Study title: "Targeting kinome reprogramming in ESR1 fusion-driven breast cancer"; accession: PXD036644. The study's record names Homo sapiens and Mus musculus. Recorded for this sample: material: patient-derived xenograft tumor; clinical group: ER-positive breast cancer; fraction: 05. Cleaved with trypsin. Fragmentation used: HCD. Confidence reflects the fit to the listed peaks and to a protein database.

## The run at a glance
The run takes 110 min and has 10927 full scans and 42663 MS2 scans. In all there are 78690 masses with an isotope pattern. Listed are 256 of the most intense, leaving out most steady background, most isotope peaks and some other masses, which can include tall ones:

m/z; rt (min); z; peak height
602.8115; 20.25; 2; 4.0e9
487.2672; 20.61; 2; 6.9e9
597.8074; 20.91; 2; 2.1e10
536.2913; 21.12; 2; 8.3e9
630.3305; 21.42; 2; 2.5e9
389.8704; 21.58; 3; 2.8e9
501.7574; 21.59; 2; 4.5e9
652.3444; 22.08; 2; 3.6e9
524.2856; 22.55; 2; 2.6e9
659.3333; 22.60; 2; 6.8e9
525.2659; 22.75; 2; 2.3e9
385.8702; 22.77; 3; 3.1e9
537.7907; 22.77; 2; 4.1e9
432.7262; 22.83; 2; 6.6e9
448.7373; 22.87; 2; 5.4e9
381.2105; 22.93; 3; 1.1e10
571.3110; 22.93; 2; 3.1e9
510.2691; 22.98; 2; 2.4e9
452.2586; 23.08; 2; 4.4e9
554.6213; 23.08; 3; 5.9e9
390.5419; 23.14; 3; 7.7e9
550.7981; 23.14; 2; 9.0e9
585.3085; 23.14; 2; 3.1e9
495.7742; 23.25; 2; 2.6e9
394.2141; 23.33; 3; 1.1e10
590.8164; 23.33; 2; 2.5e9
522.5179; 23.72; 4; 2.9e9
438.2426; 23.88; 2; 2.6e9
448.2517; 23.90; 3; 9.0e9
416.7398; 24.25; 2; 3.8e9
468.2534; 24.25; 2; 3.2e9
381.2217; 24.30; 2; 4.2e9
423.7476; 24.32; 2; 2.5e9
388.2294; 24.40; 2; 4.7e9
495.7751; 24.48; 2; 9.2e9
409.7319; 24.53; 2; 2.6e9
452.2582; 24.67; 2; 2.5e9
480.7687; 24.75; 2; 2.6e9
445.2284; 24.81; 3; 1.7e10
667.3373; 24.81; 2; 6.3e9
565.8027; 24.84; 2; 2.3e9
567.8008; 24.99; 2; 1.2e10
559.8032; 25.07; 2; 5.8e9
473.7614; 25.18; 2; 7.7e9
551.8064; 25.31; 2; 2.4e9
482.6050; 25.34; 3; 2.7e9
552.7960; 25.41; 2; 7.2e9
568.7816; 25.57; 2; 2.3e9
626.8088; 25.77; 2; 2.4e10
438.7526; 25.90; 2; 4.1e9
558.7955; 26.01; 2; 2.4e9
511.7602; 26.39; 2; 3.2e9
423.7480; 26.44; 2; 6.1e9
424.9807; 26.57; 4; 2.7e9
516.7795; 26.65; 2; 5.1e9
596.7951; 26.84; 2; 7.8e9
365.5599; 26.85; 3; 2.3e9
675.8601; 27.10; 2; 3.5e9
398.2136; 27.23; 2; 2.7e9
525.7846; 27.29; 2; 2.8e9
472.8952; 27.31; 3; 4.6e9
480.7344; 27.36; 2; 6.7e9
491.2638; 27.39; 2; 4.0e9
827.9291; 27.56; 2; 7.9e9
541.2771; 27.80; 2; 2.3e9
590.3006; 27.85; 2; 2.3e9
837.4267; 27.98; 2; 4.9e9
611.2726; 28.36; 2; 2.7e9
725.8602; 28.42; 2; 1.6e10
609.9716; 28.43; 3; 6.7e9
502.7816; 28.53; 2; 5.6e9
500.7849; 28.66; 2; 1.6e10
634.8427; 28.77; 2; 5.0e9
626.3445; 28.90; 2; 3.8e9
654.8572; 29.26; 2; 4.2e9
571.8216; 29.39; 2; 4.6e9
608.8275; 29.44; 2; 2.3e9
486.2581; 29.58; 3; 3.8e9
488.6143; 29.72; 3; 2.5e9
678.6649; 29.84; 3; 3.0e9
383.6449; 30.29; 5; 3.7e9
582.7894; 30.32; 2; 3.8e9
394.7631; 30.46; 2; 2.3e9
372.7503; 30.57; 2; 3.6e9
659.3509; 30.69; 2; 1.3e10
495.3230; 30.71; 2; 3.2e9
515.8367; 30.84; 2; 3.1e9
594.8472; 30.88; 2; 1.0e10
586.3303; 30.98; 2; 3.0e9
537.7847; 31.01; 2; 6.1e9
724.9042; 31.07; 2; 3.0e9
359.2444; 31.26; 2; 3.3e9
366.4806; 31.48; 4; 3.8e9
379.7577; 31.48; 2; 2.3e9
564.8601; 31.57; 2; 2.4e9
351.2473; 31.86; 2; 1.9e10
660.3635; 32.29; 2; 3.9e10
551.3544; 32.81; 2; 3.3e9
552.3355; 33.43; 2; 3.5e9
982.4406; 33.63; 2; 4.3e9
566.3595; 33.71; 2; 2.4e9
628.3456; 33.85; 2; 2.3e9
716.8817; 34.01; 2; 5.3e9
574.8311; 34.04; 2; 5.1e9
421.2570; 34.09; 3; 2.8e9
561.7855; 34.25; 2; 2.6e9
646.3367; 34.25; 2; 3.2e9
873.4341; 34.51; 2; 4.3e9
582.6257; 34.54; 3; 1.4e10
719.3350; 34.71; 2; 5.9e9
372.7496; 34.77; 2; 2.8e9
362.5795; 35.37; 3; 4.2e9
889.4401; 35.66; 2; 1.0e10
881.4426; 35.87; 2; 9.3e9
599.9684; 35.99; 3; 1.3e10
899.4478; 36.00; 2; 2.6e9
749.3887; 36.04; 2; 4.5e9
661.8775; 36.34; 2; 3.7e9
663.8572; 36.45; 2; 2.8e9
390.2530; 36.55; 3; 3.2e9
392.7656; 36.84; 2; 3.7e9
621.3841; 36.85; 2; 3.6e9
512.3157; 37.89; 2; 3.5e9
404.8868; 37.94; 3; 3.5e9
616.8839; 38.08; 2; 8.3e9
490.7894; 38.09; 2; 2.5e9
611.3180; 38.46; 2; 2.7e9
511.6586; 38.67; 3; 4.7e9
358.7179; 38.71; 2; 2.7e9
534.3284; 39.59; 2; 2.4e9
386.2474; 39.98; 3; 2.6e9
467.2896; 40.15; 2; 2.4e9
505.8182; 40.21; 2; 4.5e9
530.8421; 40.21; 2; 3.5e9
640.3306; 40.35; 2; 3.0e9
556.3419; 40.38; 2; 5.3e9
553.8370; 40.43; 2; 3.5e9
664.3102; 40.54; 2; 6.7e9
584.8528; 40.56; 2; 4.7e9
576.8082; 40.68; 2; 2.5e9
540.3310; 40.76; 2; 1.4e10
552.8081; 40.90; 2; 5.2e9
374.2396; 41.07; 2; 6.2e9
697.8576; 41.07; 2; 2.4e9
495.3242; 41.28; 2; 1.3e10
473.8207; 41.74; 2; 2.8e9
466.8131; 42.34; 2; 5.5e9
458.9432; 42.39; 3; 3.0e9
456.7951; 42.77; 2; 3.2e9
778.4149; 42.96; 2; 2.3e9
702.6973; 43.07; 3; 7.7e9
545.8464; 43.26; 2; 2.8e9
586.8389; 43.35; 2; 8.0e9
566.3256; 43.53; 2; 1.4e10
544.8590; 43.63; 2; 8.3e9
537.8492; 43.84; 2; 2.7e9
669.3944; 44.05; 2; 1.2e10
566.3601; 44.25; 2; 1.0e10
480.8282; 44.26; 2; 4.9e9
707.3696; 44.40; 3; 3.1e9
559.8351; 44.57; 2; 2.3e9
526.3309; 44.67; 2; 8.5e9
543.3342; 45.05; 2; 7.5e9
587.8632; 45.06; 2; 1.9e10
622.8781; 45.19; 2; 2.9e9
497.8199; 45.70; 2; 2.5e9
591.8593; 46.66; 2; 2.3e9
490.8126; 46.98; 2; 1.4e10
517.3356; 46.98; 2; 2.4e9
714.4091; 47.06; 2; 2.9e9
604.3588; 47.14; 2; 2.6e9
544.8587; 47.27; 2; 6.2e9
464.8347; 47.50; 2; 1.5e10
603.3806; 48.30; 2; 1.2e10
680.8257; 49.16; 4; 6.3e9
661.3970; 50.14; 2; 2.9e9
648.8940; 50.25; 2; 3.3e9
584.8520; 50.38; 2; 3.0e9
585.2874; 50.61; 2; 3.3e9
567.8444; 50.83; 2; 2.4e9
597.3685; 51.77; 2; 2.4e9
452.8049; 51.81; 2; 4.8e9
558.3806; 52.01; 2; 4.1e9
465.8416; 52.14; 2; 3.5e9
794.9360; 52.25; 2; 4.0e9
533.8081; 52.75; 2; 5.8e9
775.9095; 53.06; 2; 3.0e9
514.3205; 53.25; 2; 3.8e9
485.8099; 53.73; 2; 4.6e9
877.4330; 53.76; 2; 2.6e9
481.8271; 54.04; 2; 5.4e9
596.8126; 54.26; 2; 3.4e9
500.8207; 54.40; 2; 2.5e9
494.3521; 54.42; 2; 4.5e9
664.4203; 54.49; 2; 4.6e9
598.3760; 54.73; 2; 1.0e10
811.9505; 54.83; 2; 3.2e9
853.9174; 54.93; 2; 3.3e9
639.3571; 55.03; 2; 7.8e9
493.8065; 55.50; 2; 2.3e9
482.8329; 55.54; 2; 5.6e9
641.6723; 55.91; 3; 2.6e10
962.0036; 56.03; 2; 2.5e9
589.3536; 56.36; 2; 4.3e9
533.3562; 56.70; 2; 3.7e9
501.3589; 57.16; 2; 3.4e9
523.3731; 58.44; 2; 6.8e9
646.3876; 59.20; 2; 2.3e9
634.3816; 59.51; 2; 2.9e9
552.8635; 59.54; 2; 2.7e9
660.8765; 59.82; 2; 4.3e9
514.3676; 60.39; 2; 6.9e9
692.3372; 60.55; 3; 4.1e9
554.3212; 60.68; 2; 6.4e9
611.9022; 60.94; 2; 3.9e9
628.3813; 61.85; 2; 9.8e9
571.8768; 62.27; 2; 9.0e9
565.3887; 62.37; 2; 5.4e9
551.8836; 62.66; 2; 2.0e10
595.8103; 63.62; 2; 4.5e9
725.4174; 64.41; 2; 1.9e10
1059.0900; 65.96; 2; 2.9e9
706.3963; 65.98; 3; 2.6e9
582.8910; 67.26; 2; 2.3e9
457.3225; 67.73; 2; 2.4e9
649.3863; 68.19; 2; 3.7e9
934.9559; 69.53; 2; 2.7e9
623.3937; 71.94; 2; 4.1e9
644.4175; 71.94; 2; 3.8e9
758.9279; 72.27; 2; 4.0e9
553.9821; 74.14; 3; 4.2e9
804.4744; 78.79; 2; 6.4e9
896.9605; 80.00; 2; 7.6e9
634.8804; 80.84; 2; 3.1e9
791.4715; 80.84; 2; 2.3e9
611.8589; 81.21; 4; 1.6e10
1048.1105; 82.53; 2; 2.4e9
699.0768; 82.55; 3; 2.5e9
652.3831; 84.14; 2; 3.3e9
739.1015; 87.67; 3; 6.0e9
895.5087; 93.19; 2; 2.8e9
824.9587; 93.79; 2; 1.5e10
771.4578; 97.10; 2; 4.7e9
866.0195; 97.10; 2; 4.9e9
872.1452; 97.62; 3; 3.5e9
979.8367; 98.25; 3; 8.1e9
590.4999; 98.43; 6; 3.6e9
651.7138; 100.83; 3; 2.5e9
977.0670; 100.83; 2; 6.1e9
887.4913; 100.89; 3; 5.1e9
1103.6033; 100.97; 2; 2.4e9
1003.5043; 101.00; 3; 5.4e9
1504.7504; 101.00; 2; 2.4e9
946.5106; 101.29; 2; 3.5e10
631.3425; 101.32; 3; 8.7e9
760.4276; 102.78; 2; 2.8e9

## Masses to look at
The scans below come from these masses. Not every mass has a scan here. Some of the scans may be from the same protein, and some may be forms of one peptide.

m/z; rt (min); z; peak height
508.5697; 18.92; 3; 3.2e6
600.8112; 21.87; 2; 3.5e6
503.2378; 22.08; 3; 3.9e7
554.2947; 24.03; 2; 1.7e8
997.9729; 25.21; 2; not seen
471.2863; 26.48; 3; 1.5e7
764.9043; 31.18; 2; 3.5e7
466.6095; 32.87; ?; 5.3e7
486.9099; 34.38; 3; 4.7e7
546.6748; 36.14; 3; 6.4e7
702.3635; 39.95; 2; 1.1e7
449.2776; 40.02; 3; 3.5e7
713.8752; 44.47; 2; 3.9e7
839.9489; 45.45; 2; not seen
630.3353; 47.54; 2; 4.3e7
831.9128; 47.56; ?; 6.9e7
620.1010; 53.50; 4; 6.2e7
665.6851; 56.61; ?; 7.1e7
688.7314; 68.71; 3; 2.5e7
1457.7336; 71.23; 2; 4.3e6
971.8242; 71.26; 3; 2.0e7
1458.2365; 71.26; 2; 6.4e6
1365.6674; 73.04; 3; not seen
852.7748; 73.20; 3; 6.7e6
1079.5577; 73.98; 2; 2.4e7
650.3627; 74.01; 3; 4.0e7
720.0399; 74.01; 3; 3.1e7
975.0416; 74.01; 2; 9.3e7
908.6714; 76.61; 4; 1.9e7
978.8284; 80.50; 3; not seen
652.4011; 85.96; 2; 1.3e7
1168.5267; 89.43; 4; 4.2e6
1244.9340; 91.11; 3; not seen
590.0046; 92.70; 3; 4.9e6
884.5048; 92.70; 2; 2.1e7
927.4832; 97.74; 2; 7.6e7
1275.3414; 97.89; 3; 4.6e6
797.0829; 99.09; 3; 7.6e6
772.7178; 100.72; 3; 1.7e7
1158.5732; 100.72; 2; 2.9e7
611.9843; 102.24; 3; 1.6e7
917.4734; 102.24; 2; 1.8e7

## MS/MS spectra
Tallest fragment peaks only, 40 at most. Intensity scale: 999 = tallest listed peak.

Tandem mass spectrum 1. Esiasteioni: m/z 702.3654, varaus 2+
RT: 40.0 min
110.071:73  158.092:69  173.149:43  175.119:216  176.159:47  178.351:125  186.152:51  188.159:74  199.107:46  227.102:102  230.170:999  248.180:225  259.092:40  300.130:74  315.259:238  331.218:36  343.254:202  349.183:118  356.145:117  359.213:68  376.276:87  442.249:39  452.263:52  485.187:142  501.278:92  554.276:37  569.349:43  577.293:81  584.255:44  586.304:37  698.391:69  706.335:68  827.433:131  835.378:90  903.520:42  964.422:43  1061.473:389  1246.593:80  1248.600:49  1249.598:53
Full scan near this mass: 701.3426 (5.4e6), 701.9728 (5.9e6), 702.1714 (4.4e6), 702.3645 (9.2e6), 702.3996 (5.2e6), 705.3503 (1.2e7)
First choice: [TMT6plex]-LPEEEVESSR - 99%
Source protein: Pericentriolar material 1 protein (PCM1, Q15154)
Labelled peaks: 158.092: y1-NH3, 175.119: y1, 230.170: whole tag, 315.259: a1, 343.254: b1, 349.183: y3, 356.145: internal PEE, 485.187: internal PEEE, 569.349: b3, 577.293: y5, 584.255: internal PEEEV, 698.391: b4, 706.335: y6, 827.433: b5, 835.378: y7, 964.422: y8, 1061.473: y9

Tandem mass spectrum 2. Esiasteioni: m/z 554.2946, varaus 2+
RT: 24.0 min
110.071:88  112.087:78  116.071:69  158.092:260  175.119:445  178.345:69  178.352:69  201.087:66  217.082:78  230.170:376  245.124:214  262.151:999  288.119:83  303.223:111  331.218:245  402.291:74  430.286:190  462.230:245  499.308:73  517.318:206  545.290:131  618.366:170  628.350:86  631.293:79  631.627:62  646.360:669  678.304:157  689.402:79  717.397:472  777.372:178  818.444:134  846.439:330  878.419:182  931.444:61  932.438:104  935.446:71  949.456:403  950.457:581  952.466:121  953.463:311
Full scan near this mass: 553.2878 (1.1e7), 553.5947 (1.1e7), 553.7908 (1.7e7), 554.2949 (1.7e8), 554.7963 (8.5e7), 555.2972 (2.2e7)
First choice: [TMT6plex]-TVSEAESR - 99%
Source protein: Golgi apparatus membrane protein TVP23 homolog B (TVP23B, Q9NYZ1) (or a close relative)
Labelled peaks: 112.087: immonium R-NH3, 158.092: y1-NH3, 175.119: y1, 201.087: internal EA, 217.082: internal SE, 230.170: whole tag, 245.124: y2-NH3, 262.151: y2, 288.119: internal SEA, 303.223: a1, 331.218: b1, 402.291: a2, 430.286: b2, 462.230: y4, 499.308: b3-H2O, 517.318: b3, 545.290: precursor-H2O 2+, 618.366: a4, 628.350: b4-H2O, 646.360: b4, 678.304: y6, 689.402: a5, 717.397: b5, 777.372: y7, 818.444: a6, 846.439: b6

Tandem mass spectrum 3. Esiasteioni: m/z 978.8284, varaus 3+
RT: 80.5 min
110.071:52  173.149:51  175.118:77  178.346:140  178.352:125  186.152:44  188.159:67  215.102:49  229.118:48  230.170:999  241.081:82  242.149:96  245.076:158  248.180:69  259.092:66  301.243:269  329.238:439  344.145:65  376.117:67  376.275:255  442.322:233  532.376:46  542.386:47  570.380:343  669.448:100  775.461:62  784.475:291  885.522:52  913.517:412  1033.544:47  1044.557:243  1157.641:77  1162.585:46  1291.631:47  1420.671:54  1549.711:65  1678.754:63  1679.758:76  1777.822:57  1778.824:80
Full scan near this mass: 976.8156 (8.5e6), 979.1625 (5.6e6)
First choice: [TMT6plex]-VIQVDEMIVEEEEEEENERK[TMT6plex] - 99%
Source protein: Borealin (CDCA8, Q53HL2)
Labelled peaks: 215.102: internal VD, 229.118: internal VE, 230.170: whole tag, 241.081: internal EE-H2O, 242.149: internal IQ, 245.076: internal DE, 259.092: internal EE, 301.243: a1, 329.238: b1, 344.145: internal VDE, 376.117: internal DEM, 376.275: y1, 442.322: b2, 532.376: y2, 542.386: a3, 570.380: b3, 669.448: b4, 775.461: y4, 784.475: b5, 885.522: a6, 913.517: b6, 1033.544: y6, 1044.557: b7, 1157.641: b8, 1162.585: y7, 1291.631: y8, 1420.671: y9, 1549.711: y10, 1678.754: y11, 1679.758: y11 isotope, 1777.822: y12, 1778.824: y12 isotope

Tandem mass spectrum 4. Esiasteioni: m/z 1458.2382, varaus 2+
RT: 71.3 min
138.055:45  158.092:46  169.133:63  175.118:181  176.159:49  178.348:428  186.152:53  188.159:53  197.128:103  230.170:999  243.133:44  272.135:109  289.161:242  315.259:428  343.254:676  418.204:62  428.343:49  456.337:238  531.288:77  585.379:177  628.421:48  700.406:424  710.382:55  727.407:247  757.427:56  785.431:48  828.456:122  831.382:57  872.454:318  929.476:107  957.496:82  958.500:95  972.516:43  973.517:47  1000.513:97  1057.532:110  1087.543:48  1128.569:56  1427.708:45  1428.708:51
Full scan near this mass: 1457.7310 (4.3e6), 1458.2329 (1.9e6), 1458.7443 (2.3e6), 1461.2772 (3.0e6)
First choice: [TMT6plex]-IIEDGDGAGAGTTVNNLEETPVIENR picked at isotope +2 - 99%
Source protein: Pericentriolar material 1 protein (PCM1, Q15154)
Labelled peaks: 158.092: y1-NH3, 169.133: internal PV-CO, 175.118: y1, 197.128: internal PV, 230.170: whole tag, 243.133: internal IE, 272.135: y2-NH3, 289.161: y2, 315.259: a1, 343.254: b1, 418.204: y3, 428.343: a2, 456.337: b2, 531.288: y4, 585.379: b3, 700.406: b4, 710.382: y6-NH3, 727.407: y6, 757.427: b5, 828.456: y7, 872.454: b6, 929.476: b7, 957.496: y8, 958.500: y8 isotope, 972.516: a8, 973.517: a8 isotope, 1000.513: b8, 1057.532: b9, 1128.569: b10, 1427.708: y12, 1428.708: y12 isotope

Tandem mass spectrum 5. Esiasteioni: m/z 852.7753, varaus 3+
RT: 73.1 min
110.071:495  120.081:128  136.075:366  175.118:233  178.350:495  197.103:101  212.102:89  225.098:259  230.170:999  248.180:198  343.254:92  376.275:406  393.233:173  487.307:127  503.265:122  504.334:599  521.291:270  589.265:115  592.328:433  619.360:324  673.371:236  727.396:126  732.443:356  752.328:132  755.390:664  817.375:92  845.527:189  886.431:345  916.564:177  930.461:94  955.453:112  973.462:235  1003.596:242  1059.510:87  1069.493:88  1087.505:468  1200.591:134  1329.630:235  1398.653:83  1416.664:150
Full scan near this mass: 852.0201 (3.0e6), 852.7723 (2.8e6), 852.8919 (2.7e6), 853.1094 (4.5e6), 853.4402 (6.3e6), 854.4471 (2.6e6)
First choice: [TMT6plex]-YQAYMSNLESHSAILDQK[TMT6plex] - 99%
Source protein: Kinetochore protein NDC80 homolog (NDC80, O14777)
Labelled peaks: 110.071: immonium H, 136.075: immonium Y, 197.103: internal SH-CO, 225.098: internal SH, 230.170: whole tag, 376.275: y1, 393.233: b1, 487.307: y2-NH3, 504.334: y2, 521.291: b2, 592.328: b3, 619.360: y3, 727.396: a4, 732.443: y4, 755.390: b4, 845.527: y5, 886.431: b5, 916.564: y6, 955.453: b6-H2O, 973.462: b6, 1003.596: y7, 1059.510: a7, 1069.493: b7-H2O, 1087.505: b7, 1200.591: b8, 1329.630: b9, 1398.653: b10-H2O, 1416.664: b10

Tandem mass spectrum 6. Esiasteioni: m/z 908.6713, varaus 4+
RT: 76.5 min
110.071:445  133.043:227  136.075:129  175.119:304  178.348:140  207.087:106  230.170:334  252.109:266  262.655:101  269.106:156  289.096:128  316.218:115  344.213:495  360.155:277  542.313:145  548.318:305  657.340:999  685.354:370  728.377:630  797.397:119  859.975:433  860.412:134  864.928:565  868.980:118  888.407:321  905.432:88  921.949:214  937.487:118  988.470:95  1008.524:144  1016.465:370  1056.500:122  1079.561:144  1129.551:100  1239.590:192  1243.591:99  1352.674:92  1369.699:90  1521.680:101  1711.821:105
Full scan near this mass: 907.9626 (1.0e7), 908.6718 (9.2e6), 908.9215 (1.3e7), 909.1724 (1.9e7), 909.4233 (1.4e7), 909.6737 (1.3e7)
First choice: [TMT6plex]-NPTDAC[Carbamidomethyl]QLNYDMHNPFDIC[Carbamidomethyl]AASYRPIYR - 99%
Source protein: Coatomer subunit alpha (Copa, Q8CIE6, Mus musculus)
Labelled peaks: 110.071: immonium H, 133.043: immonium C(cam), 136.075: immonium Y, 175.119: y1, 230.170: whole tag, 252.109: internal HN, 269.106: internal MH, 289.096: internal C[Carbamidomethyl]Q, 316.218: a1, 344.213: b1, 360.155: internal PFD, 542.313: b3, 548.318: y4, 657.340: b4, 685.354: y11 2+, 728.377: b5, 860.412: a6, 864.928: y14 2+, 888.407: b6, 921.949: y15 2+, 937.487: y7-NH3, 988.470: a7, 1008.524: y8-NH3, 1016.465: b7, 1079.561: y9-NH3, 1129.551: b8, 1239.590: y10-NH3, 1243.591: b9, 1352.674: y11-NH3, 1369.699: y11, 1521.680: b11, 1711.821: y14-NH3

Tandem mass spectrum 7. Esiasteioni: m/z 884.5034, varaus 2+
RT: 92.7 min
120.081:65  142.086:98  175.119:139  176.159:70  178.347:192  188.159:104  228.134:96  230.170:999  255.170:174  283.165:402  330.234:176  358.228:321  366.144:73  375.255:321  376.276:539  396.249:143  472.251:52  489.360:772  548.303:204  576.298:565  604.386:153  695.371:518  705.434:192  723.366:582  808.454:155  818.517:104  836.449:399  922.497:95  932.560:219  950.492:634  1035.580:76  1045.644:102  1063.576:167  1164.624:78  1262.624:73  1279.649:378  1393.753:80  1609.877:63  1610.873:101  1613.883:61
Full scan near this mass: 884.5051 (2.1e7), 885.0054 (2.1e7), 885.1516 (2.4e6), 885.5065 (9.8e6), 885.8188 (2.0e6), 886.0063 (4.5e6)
First choice: [TMT6plex]-QW[Dioxidation]FINITDIK[TMT6plex] - 90%
Source protein: Isoleucine--tRNA ligase, mitochondrial (IARS2, Q9NSE4)
Labelled peaks: 120.081: immonium F, 228.134: internal IN, 230.170: whole tag, 330.234: a1, 358.228: b1, 366.144: internal W[Dioxidation]F, 376.276: y1, 489.360: y2, 548.303: a2, 576.298: b2, 604.386: y3, 695.371: a3, 705.434: y4, 723.366: b3, 808.454: a4, 818.517: y5, 836.449: b4, 922.497: a5, 932.560: y6, 950.492: b5, 1035.580: a6, 1045.644: y7, 1063.576: b6, 1164.624: b7, 1262.624: b8-NH3, 1279.649: b8, 1393.753: y9-NH3

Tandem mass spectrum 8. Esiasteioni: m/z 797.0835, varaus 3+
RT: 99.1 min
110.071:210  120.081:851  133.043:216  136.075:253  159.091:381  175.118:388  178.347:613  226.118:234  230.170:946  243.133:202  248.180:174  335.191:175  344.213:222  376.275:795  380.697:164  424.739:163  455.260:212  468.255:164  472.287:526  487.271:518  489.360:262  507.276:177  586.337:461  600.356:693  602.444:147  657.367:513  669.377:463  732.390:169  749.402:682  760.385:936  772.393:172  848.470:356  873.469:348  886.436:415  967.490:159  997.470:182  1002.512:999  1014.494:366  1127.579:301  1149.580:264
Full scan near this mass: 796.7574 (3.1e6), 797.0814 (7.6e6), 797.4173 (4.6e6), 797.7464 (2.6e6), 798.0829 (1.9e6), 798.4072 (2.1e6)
First choice: [TMT6plex]-DAALC[Carbamidomethyl]LEFLLQNDANPSIR - 99%
Source protein: Serine/threonine-protein phosphatase 6 regulatory ankyrin repeat subunit B (Ankrd44, B2RXR6, Mus musculus)
Labelled peaks: 120.081: immonium F, 133.043: immonium C(cam), 175.118: y1, 230.170: whole tag, 243.133: internal LE, 455.260: y4-NH3, 472.287: y4, 487.271: b3, 600.356: b4, 657.367: y6, 732.390: a5, 760.385: b5, 772.393: y7, 873.469: b6, 886.436: y8, 997.470: y9-NH3, 1002.512: b7, 1014.494: y9, 1127.579: y10, 1149.580: b8

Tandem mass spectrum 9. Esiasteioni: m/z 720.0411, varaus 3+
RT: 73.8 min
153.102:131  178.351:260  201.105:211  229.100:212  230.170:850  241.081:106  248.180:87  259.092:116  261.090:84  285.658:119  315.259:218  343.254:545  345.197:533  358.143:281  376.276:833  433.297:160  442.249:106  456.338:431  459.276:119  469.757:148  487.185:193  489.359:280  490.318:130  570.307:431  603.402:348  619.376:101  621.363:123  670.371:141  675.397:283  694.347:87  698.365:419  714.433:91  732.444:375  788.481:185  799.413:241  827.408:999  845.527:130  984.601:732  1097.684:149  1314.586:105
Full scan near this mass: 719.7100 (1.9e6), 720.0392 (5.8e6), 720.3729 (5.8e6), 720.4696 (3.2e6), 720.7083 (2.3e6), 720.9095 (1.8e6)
First choice: [TMT6plex]-DPQQEPMEEIENLK[TMT6plex] - 99%
Source protein: Pericentriolar material 1 protein (PCM1, Q15154)
Labelled peaks: 201.105: internal PM-CO, 229.100: internal PM, 230.170: whole tag, 241.081: internal EE-H2O, 259.092: internal EE, 261.090: internal ME, 345.197: b1, 358.143: internal EPM, 376.276: y1, 442.249: b2, 487.185: internal EPME, 489.359: y2, 570.307: b3, 603.402: y3, 670.371: a4, 698.365: b4, 714.433: y4-H2O, 732.444: y4, 799.413: a5, 827.408: b5, 845.527: y5

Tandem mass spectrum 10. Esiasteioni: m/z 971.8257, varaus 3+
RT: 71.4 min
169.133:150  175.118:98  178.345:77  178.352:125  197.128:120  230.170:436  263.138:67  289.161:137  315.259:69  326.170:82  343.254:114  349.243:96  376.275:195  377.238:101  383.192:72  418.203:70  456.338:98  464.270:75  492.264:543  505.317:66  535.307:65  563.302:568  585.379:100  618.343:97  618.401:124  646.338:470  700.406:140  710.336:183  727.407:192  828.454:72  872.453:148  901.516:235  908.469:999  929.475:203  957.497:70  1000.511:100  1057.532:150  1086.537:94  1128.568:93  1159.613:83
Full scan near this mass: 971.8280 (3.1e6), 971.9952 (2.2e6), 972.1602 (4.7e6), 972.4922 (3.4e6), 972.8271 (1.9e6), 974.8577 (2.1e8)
First choice: [TMT6plex]-IIEDGDGAGAGTTVNNLEETPVIENR - 99%
Source protein: Pericentriolar material 1 protein (PCM1, Q15154)
Labelled peaks: 175.118: y1, 230.170: whole tag, 289.161: y2, 315.259: a1, 343.254: b1, 418.203: y3, 456.338: b2, 585.379: b3, 700.406: b4, 727.407: y6, 828.454: y7, 872.453: b6, 929.475: b7, 957.497: y8, 1000.511: b8, 1057.532: b9, 1086.537: y9, 1128.568: b10

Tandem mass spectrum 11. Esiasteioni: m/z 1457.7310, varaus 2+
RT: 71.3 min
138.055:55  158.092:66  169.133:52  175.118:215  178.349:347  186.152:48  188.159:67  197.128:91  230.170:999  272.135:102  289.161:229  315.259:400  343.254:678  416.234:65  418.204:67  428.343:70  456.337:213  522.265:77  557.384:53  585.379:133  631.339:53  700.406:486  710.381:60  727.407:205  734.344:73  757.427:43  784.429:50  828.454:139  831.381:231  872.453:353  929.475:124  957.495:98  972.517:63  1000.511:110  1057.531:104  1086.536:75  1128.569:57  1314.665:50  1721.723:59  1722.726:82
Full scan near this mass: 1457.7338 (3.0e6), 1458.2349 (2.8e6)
First choice: [TMT6plex]-IIEDGDGAGAGTTVNNLEETPVIENR picked at isotope +1 - 85%; else [TMT6plex]-IIEDGDGAGAGTTVNN[Deamidated]LEETPVIENR - 10%; else [TMT6plex]-IIEDGDGAGAGTTVN[Deamidated]NLEETPVIENR - 5%
Source protein: Pericentriolar material 1 protein (PCM1, Q15154)
Labelled peaks for the leading candidate: 158.092: y1-NH3, 169.133: internal PV-CO, 175.118: y1, 197.128: internal PV, 230.170: whole tag, 272.135: y2-NH3, 289.161: y2, 315.259: a1, 343.254: b1, 418.204: y3, 428.343: a2, 456.337: b2, 557.384: a3, 585.379: b3, 700.406: b4, 710.381: y6-NH3, 727.407: y6, 757.427: b5, 828.454: y7, 872.453: b6, 929.475: b7, 957.495: y8, 972.517: a8, 1000.511: b8, 1057.531: b9, 1086.536: y9, 1128.569: b10

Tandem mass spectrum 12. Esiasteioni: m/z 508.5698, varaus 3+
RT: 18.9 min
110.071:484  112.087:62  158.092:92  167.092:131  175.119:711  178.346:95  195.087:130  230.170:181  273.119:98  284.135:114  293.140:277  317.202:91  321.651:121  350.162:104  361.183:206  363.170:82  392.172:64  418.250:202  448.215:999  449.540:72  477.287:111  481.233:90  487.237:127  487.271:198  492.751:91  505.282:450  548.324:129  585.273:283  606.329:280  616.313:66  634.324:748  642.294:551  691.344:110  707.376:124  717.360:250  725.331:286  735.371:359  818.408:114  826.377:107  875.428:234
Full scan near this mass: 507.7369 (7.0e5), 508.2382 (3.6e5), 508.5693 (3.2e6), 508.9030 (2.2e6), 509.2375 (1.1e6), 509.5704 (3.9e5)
First choice: [TMT6plex]-STSETM[Oxidation]GHSADR - 99%
Source protein: Trifunctional enzyme subunit beta, mitochondrial (HADHB, P55084)
Labelled peaks: 110.071: immonium H, 112.087: immonium R-NH3, 158.092: y1-NH3, 167.092: internal GH-CO, 175.119: y1, 195.087: internal GH, 230.170: whole tag, 273.119: y2-NH3, 284.135: y5-H2O 2+, 293.140: y5 2+, 317.202: b1, 321.651: y6 2+, 361.183: y3, 418.250: b2, 448.215: y4, 477.287: a3, 487.237: precursor-CH4SO 3+, 487.271: b3-H2O, 505.282: b3, 585.273: y5, 606.329: a4, 616.313: b4-H2O, 634.324: b4, 642.294: y6, 707.376: a5, 717.360: b5-H2O, 725.331: y7-CH4SO, 735.371: b5, 818.408: b6-CH4SO, 826.377: y8-CH4SO, 875.428: b7-CH4SO

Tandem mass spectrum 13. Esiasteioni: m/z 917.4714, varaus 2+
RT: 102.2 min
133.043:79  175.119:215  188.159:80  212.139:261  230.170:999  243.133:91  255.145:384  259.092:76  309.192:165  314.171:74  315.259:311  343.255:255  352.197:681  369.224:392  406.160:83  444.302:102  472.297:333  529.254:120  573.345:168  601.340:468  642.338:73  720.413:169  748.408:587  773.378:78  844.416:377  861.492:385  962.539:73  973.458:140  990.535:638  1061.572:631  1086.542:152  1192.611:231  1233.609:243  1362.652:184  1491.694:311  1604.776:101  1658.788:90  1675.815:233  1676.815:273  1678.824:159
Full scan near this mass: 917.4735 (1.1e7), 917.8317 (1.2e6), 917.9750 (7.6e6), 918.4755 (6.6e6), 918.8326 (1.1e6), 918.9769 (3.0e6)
First choice: [TMT6plex]-IEEFLEAMLC[Carbamidomethyl]PPR - 99%
Source protein: Chloride intracellular channel protein 1 (Clic1, Q9Z1Q5, Mus musculus)
Labelled peaks: 133.043: immonium C(cam), 175.119: y1, 230.170: whole tag, 243.133: internal LE, 255.145: y2-NH3, 259.092: internal EE, 314.171: internal LEA, 315.259: a1, 343.255: b1, 352.197: y3-NH3, 369.224: y3, 406.160: internal EEF, 444.302: a2, 472.297: b2, 529.254: y4, 573.345: a3, 601.340: b3, 642.338: y5, 720.413: a4, 748.408: b4, 773.378: y6, 844.416: y7, 861.492: b5, 962.539: a6, 973.458: y8, 990.535: b6, 1061.572: b7, 1086.542: y9, 1192.611: b8, 1233.609: y10, 1362.652: y11, 1491.694: y12

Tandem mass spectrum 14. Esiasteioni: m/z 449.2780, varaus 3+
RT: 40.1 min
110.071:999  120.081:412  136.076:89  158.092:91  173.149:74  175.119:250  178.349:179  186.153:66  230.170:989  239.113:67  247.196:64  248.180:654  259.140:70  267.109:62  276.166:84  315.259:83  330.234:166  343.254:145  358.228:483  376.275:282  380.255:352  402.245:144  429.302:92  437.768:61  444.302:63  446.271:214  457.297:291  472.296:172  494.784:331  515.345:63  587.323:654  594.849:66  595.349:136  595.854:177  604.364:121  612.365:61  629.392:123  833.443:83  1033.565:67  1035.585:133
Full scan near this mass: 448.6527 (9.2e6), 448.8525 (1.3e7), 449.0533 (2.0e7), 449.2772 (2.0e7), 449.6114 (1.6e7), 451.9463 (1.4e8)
First choice: [TMT6plex]-LEDK[TMT6plex]LNR - 55%; else [TMT6plex]-LEDLNRK[TMT6plex] - 30%
Labelled peaks for the leading candidate: 158.092: y1-NH3, 175.119: y1, 230.170: whole tag, 315.259: a1, 343.254: b1, 380.255: y4 2+, 402.245: y3, 437.768: y5 2+, 444.302: a2, 472.296: b2, 587.323: b3

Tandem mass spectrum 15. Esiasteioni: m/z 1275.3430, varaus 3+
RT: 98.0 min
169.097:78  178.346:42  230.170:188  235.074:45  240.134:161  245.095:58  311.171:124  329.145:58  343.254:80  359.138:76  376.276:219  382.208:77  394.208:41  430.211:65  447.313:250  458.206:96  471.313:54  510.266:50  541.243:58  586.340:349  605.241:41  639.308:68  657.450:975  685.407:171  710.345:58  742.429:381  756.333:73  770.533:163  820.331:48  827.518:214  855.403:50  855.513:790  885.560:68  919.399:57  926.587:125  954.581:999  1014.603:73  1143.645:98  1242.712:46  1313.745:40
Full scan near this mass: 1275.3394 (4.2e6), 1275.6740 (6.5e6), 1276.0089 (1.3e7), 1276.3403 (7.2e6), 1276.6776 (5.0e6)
First choice: [TMT6plex]-IQDVGLVPM[Oxidation]GGVM[Oxidation]SGAVPAAAAQEAVEEDIPIAK[TMT6plex] - 90%
Source protein: Large ribosomal subunit protein bL12m (MRPL12, P52815)
Labelled peaks: 169.097: internal PA, 230.170: whole tag, 235.074: internal M[Oxidation]S, 240.134: internal PAA, 245.095: internal PM[Oxidation], 311.171: internal PAAA, 329.145: internal AQE, 343.254: b1, 359.138: internal PM[Oxidation]GG, 376.276: y1, 382.208: internal PAAAA, 447.313: y2, 458.206: internal PM[Oxidation]GGV, 471.313: b2, 510.266: internal PAAAAQ, 586.340: b3, 605.241: internal PM[Oxidation]GGVM[Oxidation], 657.450: y4, 685.407: b4, 742.429: b5, 770.533: y5, 827.518: a6, 855.513: b6, 885.560: y6, 926.587: a7, 954.581: b7, 1014.603: y7, 1143.645: y8, 1242.712: y9, 1313.745: y10

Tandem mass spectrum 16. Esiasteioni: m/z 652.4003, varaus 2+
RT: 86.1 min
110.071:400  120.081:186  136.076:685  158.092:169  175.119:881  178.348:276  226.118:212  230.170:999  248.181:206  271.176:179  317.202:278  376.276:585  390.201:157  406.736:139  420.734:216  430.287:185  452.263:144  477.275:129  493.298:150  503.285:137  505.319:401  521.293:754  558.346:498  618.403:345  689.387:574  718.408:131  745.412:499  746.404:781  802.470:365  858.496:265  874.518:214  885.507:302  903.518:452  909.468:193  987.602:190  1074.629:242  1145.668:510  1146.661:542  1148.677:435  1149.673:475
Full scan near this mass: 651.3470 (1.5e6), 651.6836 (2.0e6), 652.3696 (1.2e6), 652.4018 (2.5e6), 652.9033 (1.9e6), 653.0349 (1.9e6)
First choice: [TMT6plex]-SIQMLTLLR - 99%
Source protein: Transmembrane emp24 domain-containing protein 1 (TMED1, Q13445)
Labelled peaks: 158.092: y1-NH3, 175.119: y1, 230.170: whole tag, 271.176: y2-NH3, 317.202: b1, 430.287: b2, 558.346: b3, 689.387: b4, 802.470: b5, 874.518: y7, 885.507: b6-H2O, 903.518: b6, 987.602: y8

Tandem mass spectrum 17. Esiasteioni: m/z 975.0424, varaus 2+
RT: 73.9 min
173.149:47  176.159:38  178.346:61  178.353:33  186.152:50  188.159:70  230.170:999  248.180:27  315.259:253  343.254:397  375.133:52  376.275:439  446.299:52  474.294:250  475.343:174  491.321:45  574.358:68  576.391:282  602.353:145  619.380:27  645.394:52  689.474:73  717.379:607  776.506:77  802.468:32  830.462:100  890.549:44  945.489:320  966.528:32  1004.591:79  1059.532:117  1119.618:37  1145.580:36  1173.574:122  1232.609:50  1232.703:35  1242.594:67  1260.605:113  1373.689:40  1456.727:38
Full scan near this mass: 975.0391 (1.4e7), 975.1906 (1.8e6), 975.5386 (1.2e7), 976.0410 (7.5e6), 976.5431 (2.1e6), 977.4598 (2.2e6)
First choice: [TMT6plex]-LMQDLDNNSITVK[TMT6plex] - 99%
Source protein: Pericentriolar material 1 protein (PCM1, Q15154)
Labelled peaks: 230.170: whole tag, 315.259: a1, 343.254: b1, 375.133: internal MQD, 376.275: y1, 446.299: a2, 474.294: b2, 475.343: y2, 574.358: a3, 576.391: y3, 602.353: b3, 689.474: y4, 717.379: b4, 776.506: y5, 802.468: a5, 830.462: b5, 890.549: y6, 945.489: b6, 966.528: precursor-NH3 2+, 1004.591: y7, 1059.532: b7, 1119.618: y8, 1145.580: a8, 1173.574: b8, 1232.609: a9, 1232.703: y9, 1242.594: b9-H2O, 1260.605: b9, 1373.689: b10, 1456.727: b11-H2O

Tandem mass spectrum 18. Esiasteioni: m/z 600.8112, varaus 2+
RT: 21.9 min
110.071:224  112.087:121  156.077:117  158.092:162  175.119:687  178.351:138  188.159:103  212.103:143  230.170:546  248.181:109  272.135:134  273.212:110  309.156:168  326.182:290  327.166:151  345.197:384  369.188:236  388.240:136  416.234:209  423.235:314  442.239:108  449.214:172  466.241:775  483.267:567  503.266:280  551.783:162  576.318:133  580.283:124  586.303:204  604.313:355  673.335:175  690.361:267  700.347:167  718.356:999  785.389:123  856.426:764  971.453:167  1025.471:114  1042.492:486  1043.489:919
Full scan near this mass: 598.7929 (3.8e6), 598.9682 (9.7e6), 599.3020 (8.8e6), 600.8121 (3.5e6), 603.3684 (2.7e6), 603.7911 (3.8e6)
First choice: [TMT6plex]-DASTNPPNR - 99%
Source protein: Pericentriolar material 1 protein (PCM1, Q15154)
Labelled peaks: 112.087: immonium R-NH3, 158.092: y1-NH3, 175.119: y1, 212.103: internal NP, 230.170: whole tag, 272.135: y2-NH3, 309.156: internal NPP, 345.197: b1, 369.188: y3-NH3, 388.240: a2, 416.234: b2, 466.241: y4-NH3, 483.267: y4, 503.266: b3, 576.318: a4, 580.283: y5-NH3, 586.303: b4-H2O, 604.313: b4, 690.361: a5, 700.347: b5-H2O, 718.356: b5, 785.389: y7, 856.426: y8

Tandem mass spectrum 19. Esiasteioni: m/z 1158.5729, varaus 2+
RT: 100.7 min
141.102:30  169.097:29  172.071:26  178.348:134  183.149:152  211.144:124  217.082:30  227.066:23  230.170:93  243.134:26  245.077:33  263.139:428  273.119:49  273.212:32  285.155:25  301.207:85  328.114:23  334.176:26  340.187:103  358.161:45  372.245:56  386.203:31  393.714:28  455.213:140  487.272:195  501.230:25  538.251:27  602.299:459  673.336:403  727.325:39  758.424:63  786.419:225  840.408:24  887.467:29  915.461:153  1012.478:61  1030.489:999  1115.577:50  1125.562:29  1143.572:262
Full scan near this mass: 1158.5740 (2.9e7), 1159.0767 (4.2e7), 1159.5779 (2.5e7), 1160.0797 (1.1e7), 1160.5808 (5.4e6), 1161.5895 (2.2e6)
First choice: [TMT6plex]-AADDALEDLPLEDTGNLAPF - 99%
Source protein: Interferon-induced protein 44-like (Ifi44l, Q9BDB7, Mus musculus)
Labelled peaks: 141.102: internal AP-CO, 169.097: internal AP, 172.071: internal GN, 183.149: internal LP-CO, 211.144: internal LP, 217.082: internal DT, 227.066: internal ED-H2O, 230.170: whole tag, 243.134: internal LE, 245.077: internal ED, 263.139: y2, 273.119: internal TGN, 273.212: a1, 285.155: internal GNL, 301.207: b1, 334.176: y3, 340.187: internal PLE, 358.161: internal LED, 372.245: b2, 386.203: internal TGNL, 455.213: internal EDLP, 487.272: b3, 602.299: b4, 673.336: b5, 758.424: a6, 786.419: b6, 887.467: a7, 915.461: b7, 1012.478: b8-H2O, 1030.489: b8, 1115.577: a9, 1125.562: b9-H2O, 1143.572: b9

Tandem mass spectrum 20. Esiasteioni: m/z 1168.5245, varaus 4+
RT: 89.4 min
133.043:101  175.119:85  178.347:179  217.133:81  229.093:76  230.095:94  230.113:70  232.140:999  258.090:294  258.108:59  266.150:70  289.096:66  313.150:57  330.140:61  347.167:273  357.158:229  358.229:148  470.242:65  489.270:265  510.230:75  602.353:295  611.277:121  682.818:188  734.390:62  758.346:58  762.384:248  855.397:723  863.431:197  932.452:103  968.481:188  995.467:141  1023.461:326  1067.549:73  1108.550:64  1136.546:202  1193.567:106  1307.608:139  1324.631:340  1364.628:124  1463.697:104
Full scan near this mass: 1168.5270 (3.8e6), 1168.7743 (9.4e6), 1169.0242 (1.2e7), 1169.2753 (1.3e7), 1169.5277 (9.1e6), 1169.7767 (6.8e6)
First choice: none found

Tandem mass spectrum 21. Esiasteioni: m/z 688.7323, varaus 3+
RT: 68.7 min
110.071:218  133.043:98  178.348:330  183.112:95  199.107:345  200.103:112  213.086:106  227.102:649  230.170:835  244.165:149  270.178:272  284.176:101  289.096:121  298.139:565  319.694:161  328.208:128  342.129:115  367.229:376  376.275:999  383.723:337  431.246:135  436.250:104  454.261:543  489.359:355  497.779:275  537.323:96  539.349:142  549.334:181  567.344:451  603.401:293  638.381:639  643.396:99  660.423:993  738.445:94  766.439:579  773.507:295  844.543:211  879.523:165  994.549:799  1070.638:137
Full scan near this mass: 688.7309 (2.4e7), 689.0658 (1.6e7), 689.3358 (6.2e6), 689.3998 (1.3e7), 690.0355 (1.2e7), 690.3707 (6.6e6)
First choice: [TMT6plex]-HSIAQLDPEALGNIK[TMT6plex] - 99%
Source protein: Borealin (CDCA8, Q53HL2)
Labelled peaks: 110.071: immonium H, 199.107: internal PE-CO, 200.103: internal AQ, 213.086: internal DP, 227.102: internal PE, 230.170: whole tag, 284.176: b3 2+, 298.139: internal PEA, 319.694: b4 2+, 342.129: internal DPE, 367.229: b1, 376.275: y1, 383.723: b5 2+, 436.250: b2-H2O, 454.261: b2, 489.359: y2, 497.779: b7 2+, 539.349: a3, 549.334: b3-H2O, 567.344: b3, 603.401: y3, 638.381: b4, 643.396: y4-NH3, 660.423: y4, 738.445: a5, 766.439: b5, 773.507: y5, 844.543: y6, 879.523: b6, 994.549: b7, 1070.638: y8

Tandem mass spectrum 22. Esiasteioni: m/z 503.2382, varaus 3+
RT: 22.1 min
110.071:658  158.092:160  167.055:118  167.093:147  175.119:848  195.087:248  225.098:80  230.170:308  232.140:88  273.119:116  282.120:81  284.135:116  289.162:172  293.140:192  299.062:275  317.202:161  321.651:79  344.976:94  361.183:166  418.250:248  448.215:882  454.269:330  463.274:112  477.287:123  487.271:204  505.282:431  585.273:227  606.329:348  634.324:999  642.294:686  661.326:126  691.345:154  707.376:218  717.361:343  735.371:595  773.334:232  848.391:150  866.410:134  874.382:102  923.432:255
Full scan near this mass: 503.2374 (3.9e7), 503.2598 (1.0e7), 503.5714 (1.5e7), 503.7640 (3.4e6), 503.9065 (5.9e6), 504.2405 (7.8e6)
Against scan 12, this peptide measures about 15.99 Da lighter. Shared peaks include that scan's b5, y1, y3, y4, y5, y5 2+, y6 and y6 2+.
First choice: [TMT6plex]-STSETMGHSADR - 99%
Source protein: Trifunctional enzyme subunit beta, mitochondrial (HADHB, P55084)
Labelled peaks: 110.071: immonium H, 158.092: y1-NH3, 167.093: internal GH-CO, 175.119: y1, 195.087: internal GH, 225.098: internal HS, 230.170: whole tag, 273.119: y2-NH3, 282.120: internal GHS, 284.135: y5-H2O 2+, 293.140: y5 2+, 317.202: b1, 321.651: y6 2+, 361.183: y3, 418.250: b2, 448.215: y4, 477.287: a3, 487.271: b3-H2O, 505.282: b3, 585.273: y5, 606.329: a4, 634.324: b4, 642.294: y6, 707.376: a5, 717.361: b5-H2O, 735.371: b5, 773.334: y7, 866.410: b6, 874.382: y8, 923.432: b7

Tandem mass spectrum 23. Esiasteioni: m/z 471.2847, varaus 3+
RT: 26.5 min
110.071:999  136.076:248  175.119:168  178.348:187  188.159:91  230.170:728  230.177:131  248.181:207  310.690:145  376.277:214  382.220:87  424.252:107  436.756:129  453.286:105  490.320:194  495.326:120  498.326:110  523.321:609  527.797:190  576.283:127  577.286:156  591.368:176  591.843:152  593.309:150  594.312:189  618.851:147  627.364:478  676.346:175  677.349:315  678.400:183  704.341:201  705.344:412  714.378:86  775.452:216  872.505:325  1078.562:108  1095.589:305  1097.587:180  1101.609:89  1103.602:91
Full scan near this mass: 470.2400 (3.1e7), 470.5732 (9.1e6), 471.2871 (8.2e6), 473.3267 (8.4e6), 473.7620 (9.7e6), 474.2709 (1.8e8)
First choice: [TMT6plex]-PGRPPSTNK[TMT6plex] - 99%
Source protein: Cohesin subunit SA-1 (STAG1, Q8WVM7)
Labelled peaks: 230.170: whole tag, 310.690: b4-NH3 2+, 376.277: y1, 436.756: y6 2+, 490.320: y2, 523.321: b3-NH3, 591.368: y3, 678.400: y4, 775.452: y5, 872.505: y6

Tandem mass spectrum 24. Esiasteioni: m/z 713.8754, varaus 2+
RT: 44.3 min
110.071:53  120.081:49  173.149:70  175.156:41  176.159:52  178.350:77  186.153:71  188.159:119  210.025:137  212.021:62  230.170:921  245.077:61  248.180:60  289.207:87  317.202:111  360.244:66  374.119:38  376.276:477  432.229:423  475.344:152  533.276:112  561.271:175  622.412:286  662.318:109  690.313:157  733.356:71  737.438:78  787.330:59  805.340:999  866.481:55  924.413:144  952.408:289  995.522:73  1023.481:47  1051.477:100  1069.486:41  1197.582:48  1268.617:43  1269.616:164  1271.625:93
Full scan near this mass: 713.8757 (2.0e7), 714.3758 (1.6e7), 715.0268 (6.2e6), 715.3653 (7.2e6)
First choice: [TMT6plex]-SDEEDFVK[TMT6plex] - 99%
Source protein: Pericentriolar material 1 protein (PCM1, Q15154)
Labelled peaks: 120.081: immonium F, 230.170: whole tag, 245.077: internal DE, 289.207: a1, 317.202: b1, 374.119: internal DEE, 376.276: y1, 432.229: b2, 475.344: y2, 533.276: a3, 561.271: b3, 622.412: y3, 662.318: a4, 690.313: b4, 737.438: y4, 787.330: b5-H2O, 805.340: b5, 866.481: y5, 924.413: a6, 952.408: b6, 995.522: y6, 1023.481: a7, 1051.477: b7

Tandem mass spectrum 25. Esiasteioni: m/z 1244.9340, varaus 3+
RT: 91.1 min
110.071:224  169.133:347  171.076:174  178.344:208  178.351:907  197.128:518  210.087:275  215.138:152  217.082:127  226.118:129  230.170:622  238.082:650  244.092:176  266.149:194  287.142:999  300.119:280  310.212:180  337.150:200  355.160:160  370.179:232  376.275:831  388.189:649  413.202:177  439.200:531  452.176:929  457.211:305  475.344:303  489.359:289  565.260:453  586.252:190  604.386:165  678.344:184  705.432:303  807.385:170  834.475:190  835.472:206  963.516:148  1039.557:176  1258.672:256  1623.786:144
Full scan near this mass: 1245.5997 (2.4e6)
First choice: [Acetyl]-MITSELPVLQDSTNETTAHSDAGSELEETEVK[TMT6plex] - 90%
Source protein: Cohesin subunit SA-1 (STAG1, Q8WVM7)
Labelled peaks: 110.071: immonium H, 230.170: whole tag, 244.092: internal DAG, 287.142: b2, 310.212: internal LPV, 370.179: b3-H2O, 376.275: y1, 388.189: b3, 457.211: b4-H2O, 475.344: y2, 586.252: b5-H2O, 604.386: y3, 705.432: y4, 834.475: y5, 963.516: y6

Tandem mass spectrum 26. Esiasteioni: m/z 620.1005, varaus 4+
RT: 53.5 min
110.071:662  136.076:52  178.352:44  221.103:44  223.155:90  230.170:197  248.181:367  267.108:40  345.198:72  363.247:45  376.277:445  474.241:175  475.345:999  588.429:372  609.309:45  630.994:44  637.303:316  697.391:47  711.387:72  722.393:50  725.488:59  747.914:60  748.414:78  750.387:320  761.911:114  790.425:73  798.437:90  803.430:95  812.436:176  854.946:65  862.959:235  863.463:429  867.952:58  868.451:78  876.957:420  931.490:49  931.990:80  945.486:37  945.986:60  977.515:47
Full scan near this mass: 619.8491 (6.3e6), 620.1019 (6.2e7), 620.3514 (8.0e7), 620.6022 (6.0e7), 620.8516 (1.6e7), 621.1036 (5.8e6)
First choice: TK[TMT6plex]DEYLINSQTTEHIVK[TMT6plex] - 30%
Source protein: Isoleucine--tRNA ligase, mitochondrial (IARS2, Q9NSE4), if the peptide is right
Labelled peaks: 110.071: immonium H, 136.076: immonium Y, 230.170: whole tag, 267.108: internal EH, 363.247: y4 2+, 376.277: y1, 475.345: y2, 588.429: y3, 711.387: b10 2+, 725.488: y4, 761.911: b11 2+, 803.430: b12-H2O 2+, 812.436: b12 2+, 867.952: b13-H2O 2+, 868.451: b13-NH3 2+, 876.957: b13 2+, 945.486: b14 2+, 945.986: b14 2+ isotope

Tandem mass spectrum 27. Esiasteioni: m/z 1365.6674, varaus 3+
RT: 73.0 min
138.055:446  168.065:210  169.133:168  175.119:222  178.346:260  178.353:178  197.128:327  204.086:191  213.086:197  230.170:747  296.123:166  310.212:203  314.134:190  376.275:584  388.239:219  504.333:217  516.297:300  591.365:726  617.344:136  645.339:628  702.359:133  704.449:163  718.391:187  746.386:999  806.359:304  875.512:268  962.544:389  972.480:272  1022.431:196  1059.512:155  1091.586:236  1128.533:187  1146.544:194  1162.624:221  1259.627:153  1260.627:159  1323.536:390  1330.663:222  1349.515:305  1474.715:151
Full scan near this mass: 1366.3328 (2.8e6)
First choice: [TMT6plex]-SAQETPESSLAGSPDTESPVLVNDYEAESGNISQK[TMT6plex] - 99%
Source protein: Pericentriolar material 1 protein (PCM1, Q15154)
Labelled peaks: 169.133: internal PV-CO, 197.128: internal PV, 213.086: internal PD, 230.170: whole tag, 296.123: internal PES-H2O, 310.212: internal PVL, 314.134: internal PES, 376.275: y1, 388.239: b2, 504.333: y2, 516.297: b3, 591.365: y3, 617.344: a4, 645.339: b4, 704.449: y4, 718.391: a5, 746.386: b5, 875.512: y6, 962.544: y7, 972.480: b7, 1059.512: b8, 1091.586: y8, 1128.533: b9-H2O, 1146.544: b9, 1162.624: y9, 1259.627: b10, 1260.627: b10 isotope, 1330.663: b11, 1474.715: b13

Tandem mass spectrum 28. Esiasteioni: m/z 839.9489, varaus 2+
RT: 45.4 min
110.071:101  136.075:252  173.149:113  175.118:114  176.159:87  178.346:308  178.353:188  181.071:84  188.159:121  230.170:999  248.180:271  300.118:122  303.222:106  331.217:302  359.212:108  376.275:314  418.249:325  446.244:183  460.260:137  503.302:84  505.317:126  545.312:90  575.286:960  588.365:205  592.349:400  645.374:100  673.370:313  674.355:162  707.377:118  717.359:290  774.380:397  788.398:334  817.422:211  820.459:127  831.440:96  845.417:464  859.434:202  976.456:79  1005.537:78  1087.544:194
First choice: [TMT6plex]-TEDVNALDSEK[TMT6plex] - 99%
Source protein: Serine/threonine-protein phosphatase 6 regulatory ankyrin repeat subunit B (Ankrd44, B2RXR6, Mus musculus)
Labelled peaks: 230.170: whole tag, 303.222: a1, 331.217: b1, 376.275: y1, 460.260: b2, 505.317: y2, 575.286: b3, 592.349: y3, 674.355: b4, 707.377: y4, 788.398: b5, 820.459: y5, 831.440: precursor-NH3 2+, 859.434: b6, 1005.537: y7, 1087.544: b8

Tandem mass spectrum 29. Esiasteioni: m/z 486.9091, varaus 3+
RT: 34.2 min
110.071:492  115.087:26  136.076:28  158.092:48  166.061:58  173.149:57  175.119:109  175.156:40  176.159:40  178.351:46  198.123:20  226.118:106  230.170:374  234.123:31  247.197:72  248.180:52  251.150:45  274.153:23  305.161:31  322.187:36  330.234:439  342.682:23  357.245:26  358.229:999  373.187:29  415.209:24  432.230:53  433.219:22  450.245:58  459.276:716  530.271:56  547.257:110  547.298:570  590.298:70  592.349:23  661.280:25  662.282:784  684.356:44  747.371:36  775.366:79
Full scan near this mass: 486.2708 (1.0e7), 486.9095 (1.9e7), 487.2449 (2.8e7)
First choice: [TMT6plex]-SDDDIHPQFR - 99%
Source protein: Protein N-terminal glutamine amidohydrolase (NTAQ1, Q96HA8)
Labelled peaks: 110.071: immonium H, 158.092: y1-NH3, 175.119: y1, 198.123: internal PQ-CO, 226.118: internal PQ, 230.170: whole tag, 251.150: internal IH, 274.153: y4 2+, 305.161: y2-NH3, 322.187: y2, 342.682: y5 2+, 373.187: internal PQF, 432.230: b2, 433.219: y3-NH3, 450.245: y3, 530.271: y4-NH3, 547.257: b3, 547.298: y4, 662.282: b4, 684.356: y5, 747.371: a5, 775.366: b5

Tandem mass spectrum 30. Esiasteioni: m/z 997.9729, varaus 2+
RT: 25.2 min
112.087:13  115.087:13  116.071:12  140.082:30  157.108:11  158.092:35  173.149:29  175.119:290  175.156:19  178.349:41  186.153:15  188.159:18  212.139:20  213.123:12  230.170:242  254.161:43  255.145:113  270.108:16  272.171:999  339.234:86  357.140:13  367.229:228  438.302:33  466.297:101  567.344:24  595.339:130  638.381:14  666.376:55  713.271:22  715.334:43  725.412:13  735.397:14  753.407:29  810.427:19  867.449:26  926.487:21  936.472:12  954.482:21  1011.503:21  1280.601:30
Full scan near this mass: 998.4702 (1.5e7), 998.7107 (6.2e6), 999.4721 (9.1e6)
First choice: [TMT6plex]-HVEASGGSGPGDSGPSDPR - 99%
Source protein: Zinc finger CCCH domain-containing protein 4 (ZC3H4, Q9UPT8)
Labelled peaks: 112.087: immonium R-NH3, 157.108: y1-H2O, 158.092: y1-NH3, 175.119: y1, 230.170: whole tag, 254.161: y2-H2O, 255.145: y2-NH3, 270.108: internal PGD, 272.171: y2, 339.234: a1, 357.140: internal PGDS, 367.229: b1, 438.302: a2, 466.297: b2, 567.344: a3, 595.339: b3, 638.381: a4, 666.376: b4, 715.334: y7, 725.412: a5, 735.397: b5-H2O, 753.407: b5, 810.427: b6, 867.449: b7, 926.487: a8, 936.472: b8-H2O, 954.482: b8, 1011.503: b9, 1280.601: b12

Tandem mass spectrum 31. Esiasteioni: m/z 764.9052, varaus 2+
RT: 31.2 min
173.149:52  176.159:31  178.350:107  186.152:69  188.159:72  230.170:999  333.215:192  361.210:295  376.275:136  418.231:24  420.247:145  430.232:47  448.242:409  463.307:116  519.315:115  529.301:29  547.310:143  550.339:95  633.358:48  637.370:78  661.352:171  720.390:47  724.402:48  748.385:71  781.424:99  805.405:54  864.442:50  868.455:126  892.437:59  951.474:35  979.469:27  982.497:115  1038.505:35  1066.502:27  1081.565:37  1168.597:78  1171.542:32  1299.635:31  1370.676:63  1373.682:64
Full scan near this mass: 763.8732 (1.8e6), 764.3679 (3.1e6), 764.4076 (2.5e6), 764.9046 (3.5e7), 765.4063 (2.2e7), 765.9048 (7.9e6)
First choice: [TMT6plex]-MSVNSGSSSSK[TMT6plex] - 99%
Source protein: Cohesin subunit SA-1 (STAG1, Q8WVM7)
Labelled peaks: 230.170: whole tag, 333.215: a1, 361.210: b1, 376.275: y1, 420.247: a2, 430.232: b2-H2O, 448.242: b2, 463.307: y2, 519.315: a3, 529.301: b3-H2O, 547.310: b3, 550.339: y3, 633.358: a4, 637.370: y4, 661.352: b4, 720.390: a5, 724.402: y5, 748.385: b5, 781.424: y6, 805.405: b6, 864.442: a7, 868.455: y7, 892.437: b7, 951.474: a8, 979.469: b8, 982.497: y8, 1038.505: a9, 1066.502: b9, 1081.565: y9, 1168.597: y10

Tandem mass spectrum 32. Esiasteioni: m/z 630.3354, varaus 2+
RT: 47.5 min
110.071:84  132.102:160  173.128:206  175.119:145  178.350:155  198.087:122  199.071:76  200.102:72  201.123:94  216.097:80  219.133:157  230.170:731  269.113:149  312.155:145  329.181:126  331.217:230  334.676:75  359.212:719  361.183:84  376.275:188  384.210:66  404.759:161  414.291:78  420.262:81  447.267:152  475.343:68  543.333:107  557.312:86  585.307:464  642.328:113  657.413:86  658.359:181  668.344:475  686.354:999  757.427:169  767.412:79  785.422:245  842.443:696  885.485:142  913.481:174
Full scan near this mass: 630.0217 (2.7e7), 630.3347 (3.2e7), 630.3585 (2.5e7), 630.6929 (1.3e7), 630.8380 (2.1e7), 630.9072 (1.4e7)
First choice: [TMT6plex]-EPETVGAQSI - 99%
Source protein: Pericentriolar material 1 protein (PCM1, Q15154)
Labelled peaks: 132.102: y1, 198.087: internal QS-H2O, 200.102: internal AQ, 201.123: y2-H2O, 216.097: internal QS, 219.133: y2, 230.170: whole tag, 329.181: y3-H2O, 331.217: a1, 359.212: b1, 557.312: a3, 585.307: b3, 658.359: a4, 668.344: b4-H2O, 686.354: b4, 757.427: a5, 767.412: b5-H2O, 785.422: b5, 842.443: b6, 885.485: a7, 913.481: b7

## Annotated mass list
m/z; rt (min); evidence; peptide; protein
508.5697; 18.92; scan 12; [TMT6plex]-STSETM[Oxidation]GHSADR; HADHB
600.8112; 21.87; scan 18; [TMT6plex]-DASTNPPNR; PCM1
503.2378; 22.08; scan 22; [TMT6plex]-STSETMGHSADR; HADHB
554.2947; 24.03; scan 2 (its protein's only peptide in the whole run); [TMT6plex]-TVSEAESR; TVP23B (or a close relative) (rests on one peptide)
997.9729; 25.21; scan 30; [TMT6plex]-HVEASGGSGPGDSGPSDPR; ZC3H4
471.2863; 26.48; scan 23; [TMT6plex]-PGRPPSTNK[TMT6plex]; STAG1
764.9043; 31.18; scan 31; [TMT6plex]-MSVNSGSSSSK[TMT6plex]; STAG1
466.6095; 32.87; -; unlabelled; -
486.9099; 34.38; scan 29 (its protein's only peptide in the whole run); [TMT6plex]-SDDDIHPQFR; NTAQ1 (rests on one peptide)
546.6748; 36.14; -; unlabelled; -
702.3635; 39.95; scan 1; [TMT6plex]-LPEEEVESSR; PCM1
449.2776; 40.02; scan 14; [TMT6plex]-LEDK[TMT6plex]LNR (uncertain); -
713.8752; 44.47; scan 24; [TMT6plex]-SDEEDFVK[TMT6plex]; PCM1
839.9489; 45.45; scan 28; [TMT6plex]-TEDVNALDSEK[TMT6plex]; Ankrd44
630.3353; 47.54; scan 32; [TMT6plex]-EPETVGAQSI; PCM1
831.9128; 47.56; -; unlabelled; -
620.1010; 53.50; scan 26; TK[TMT6plex]DEYLINSQTTEHIVK[TMT6plex] (only a guess); IARS2, if the peptide is right
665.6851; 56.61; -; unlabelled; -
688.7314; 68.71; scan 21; [TMT6plex]-HSIAQLDPEALGNIK[TMT6plex]; CDCA8
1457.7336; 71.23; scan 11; [TMT6plex]-IIEDGDGAGAGTTVNNLEETPVIENR picked at isotope +1; PCM1
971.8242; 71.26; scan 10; [TMT6plex]-IIEDGDGAGAGTTVNNLEETPVIENR; PCM1
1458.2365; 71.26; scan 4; [TMT6plex]-IIEDGDGAGAGTTVNNLEETPVIENR picked at isotope +2; PCM1
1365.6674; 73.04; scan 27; [TMT6plex]-SAQETPESSLAGSPDTESPVLVNDYEAESGNISQK[TMT6plex]; PCM1
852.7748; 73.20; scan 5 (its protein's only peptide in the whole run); [TMT6plex]-YQAYMSNLESHSAILDQK[TMT6plex]; NDC80 (rests on one peptide)
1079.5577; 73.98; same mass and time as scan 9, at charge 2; [TMT6plex]-DPQQEPMEEIENLK[TMT6plex]; PCM1
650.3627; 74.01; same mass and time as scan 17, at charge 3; [TMT6plex]-LMQDLDNNSITVK[TMT6plex]; PCM1
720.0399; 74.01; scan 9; [TMT6plex]-DPQQEPMEEIENLK[TMT6plex]; PCM1
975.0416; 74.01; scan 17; [TMT6plex]-LMQDLDNNSITVK[TMT6plex]; PCM1
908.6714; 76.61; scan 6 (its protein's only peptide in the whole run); [TMT6plex]-NPTDAC[Carbamidomethyl]QLNYDMHNPFDIC[Carbamidomethyl]AASYRPIYR; Copa (rests on one peptide)
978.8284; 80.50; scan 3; [TMT6plex]-VIQVDEMIVEEEEEEENERK[TMT6plex]; CDCA8
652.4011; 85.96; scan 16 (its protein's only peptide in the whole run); [TMT6plex]-SIQMLTLLR; TMED1 (rests on one peptide)
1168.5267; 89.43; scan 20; unlabelled; -
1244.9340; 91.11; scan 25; [Acetyl]-MITSELPVLQDSTNETTAHSDAGSELEETEVK[TMT6plex]; STAG1
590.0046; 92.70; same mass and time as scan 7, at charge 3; [TMT6plex]-QW[Dioxidation]FINITDIK[TMT6plex]; IARS2
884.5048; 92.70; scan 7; [TMT6plex]-QW[Dioxidation]FINITDIK[TMT6plex]; IARS2
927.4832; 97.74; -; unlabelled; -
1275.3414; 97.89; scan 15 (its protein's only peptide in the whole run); [TMT6plex]-IQDVGLVPM[Oxidation]GGVM[Oxidation]SGAVPAAAAQEAVEEDIPIAK[TMT6plex]; MRPL12 (rests on one peptide)
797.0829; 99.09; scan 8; [TMT6plex]-DAALC[Carbamidomethyl]LEFLLQNDANPSIR; Ankrd44
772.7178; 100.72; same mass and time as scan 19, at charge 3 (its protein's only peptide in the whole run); [TMT6plex]-AADDALEDLPLEDTGNLAPF; Ifi44l (rests on one peptide)
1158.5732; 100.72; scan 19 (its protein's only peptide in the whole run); [TMT6plex]-AADDALEDLPLEDTGNLAPF; Ifi44l (rests on one peptide)
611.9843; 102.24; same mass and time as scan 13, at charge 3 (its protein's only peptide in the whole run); [TMT6plex]-IEEFLEAMLC[Carbamidomethyl]PPR; Clic1 (rests on one peptide)
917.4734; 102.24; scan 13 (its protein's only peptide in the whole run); [TMT6plex]-IEEFLEAMLC[Carbamidomethyl]PPR; Clic1 (rests on one peptide)

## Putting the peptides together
- Scans 1, 4, 9, 10, 11, 17, 18, 24, 27 and 32: 8 peptides of Pericentriolar material 1 protein (PCM1, Q15154). These scans cover residues 155-163, 264-277, 1199-1208, 1546-1571, 1689-1701, 1923-1965 and 2015-2024 of its 2024 residues.
- Scans 3 and 21: 2 peptides of Borealin (CDCA8, Q53HL2). These scans cover residues 116-135 and 249-263 of its 280 residues.
- Scans 8 and 28: 2 peptides of Serine/threonine-protein phosphatase 6 regulatory ankyrin repeat subunit B (Ankrd44, B2RXR6, Mus musculus). These scans cover residues 31-41 and 510-528 of its 993 residues.
- Scans 23, 25 and 31: 3 peptides of Cohesin subunit SA-1 (STAG1, Q8WVM7). These scans cover residues 1-32, 40-48 and 1061-1071 of its 1258 residues.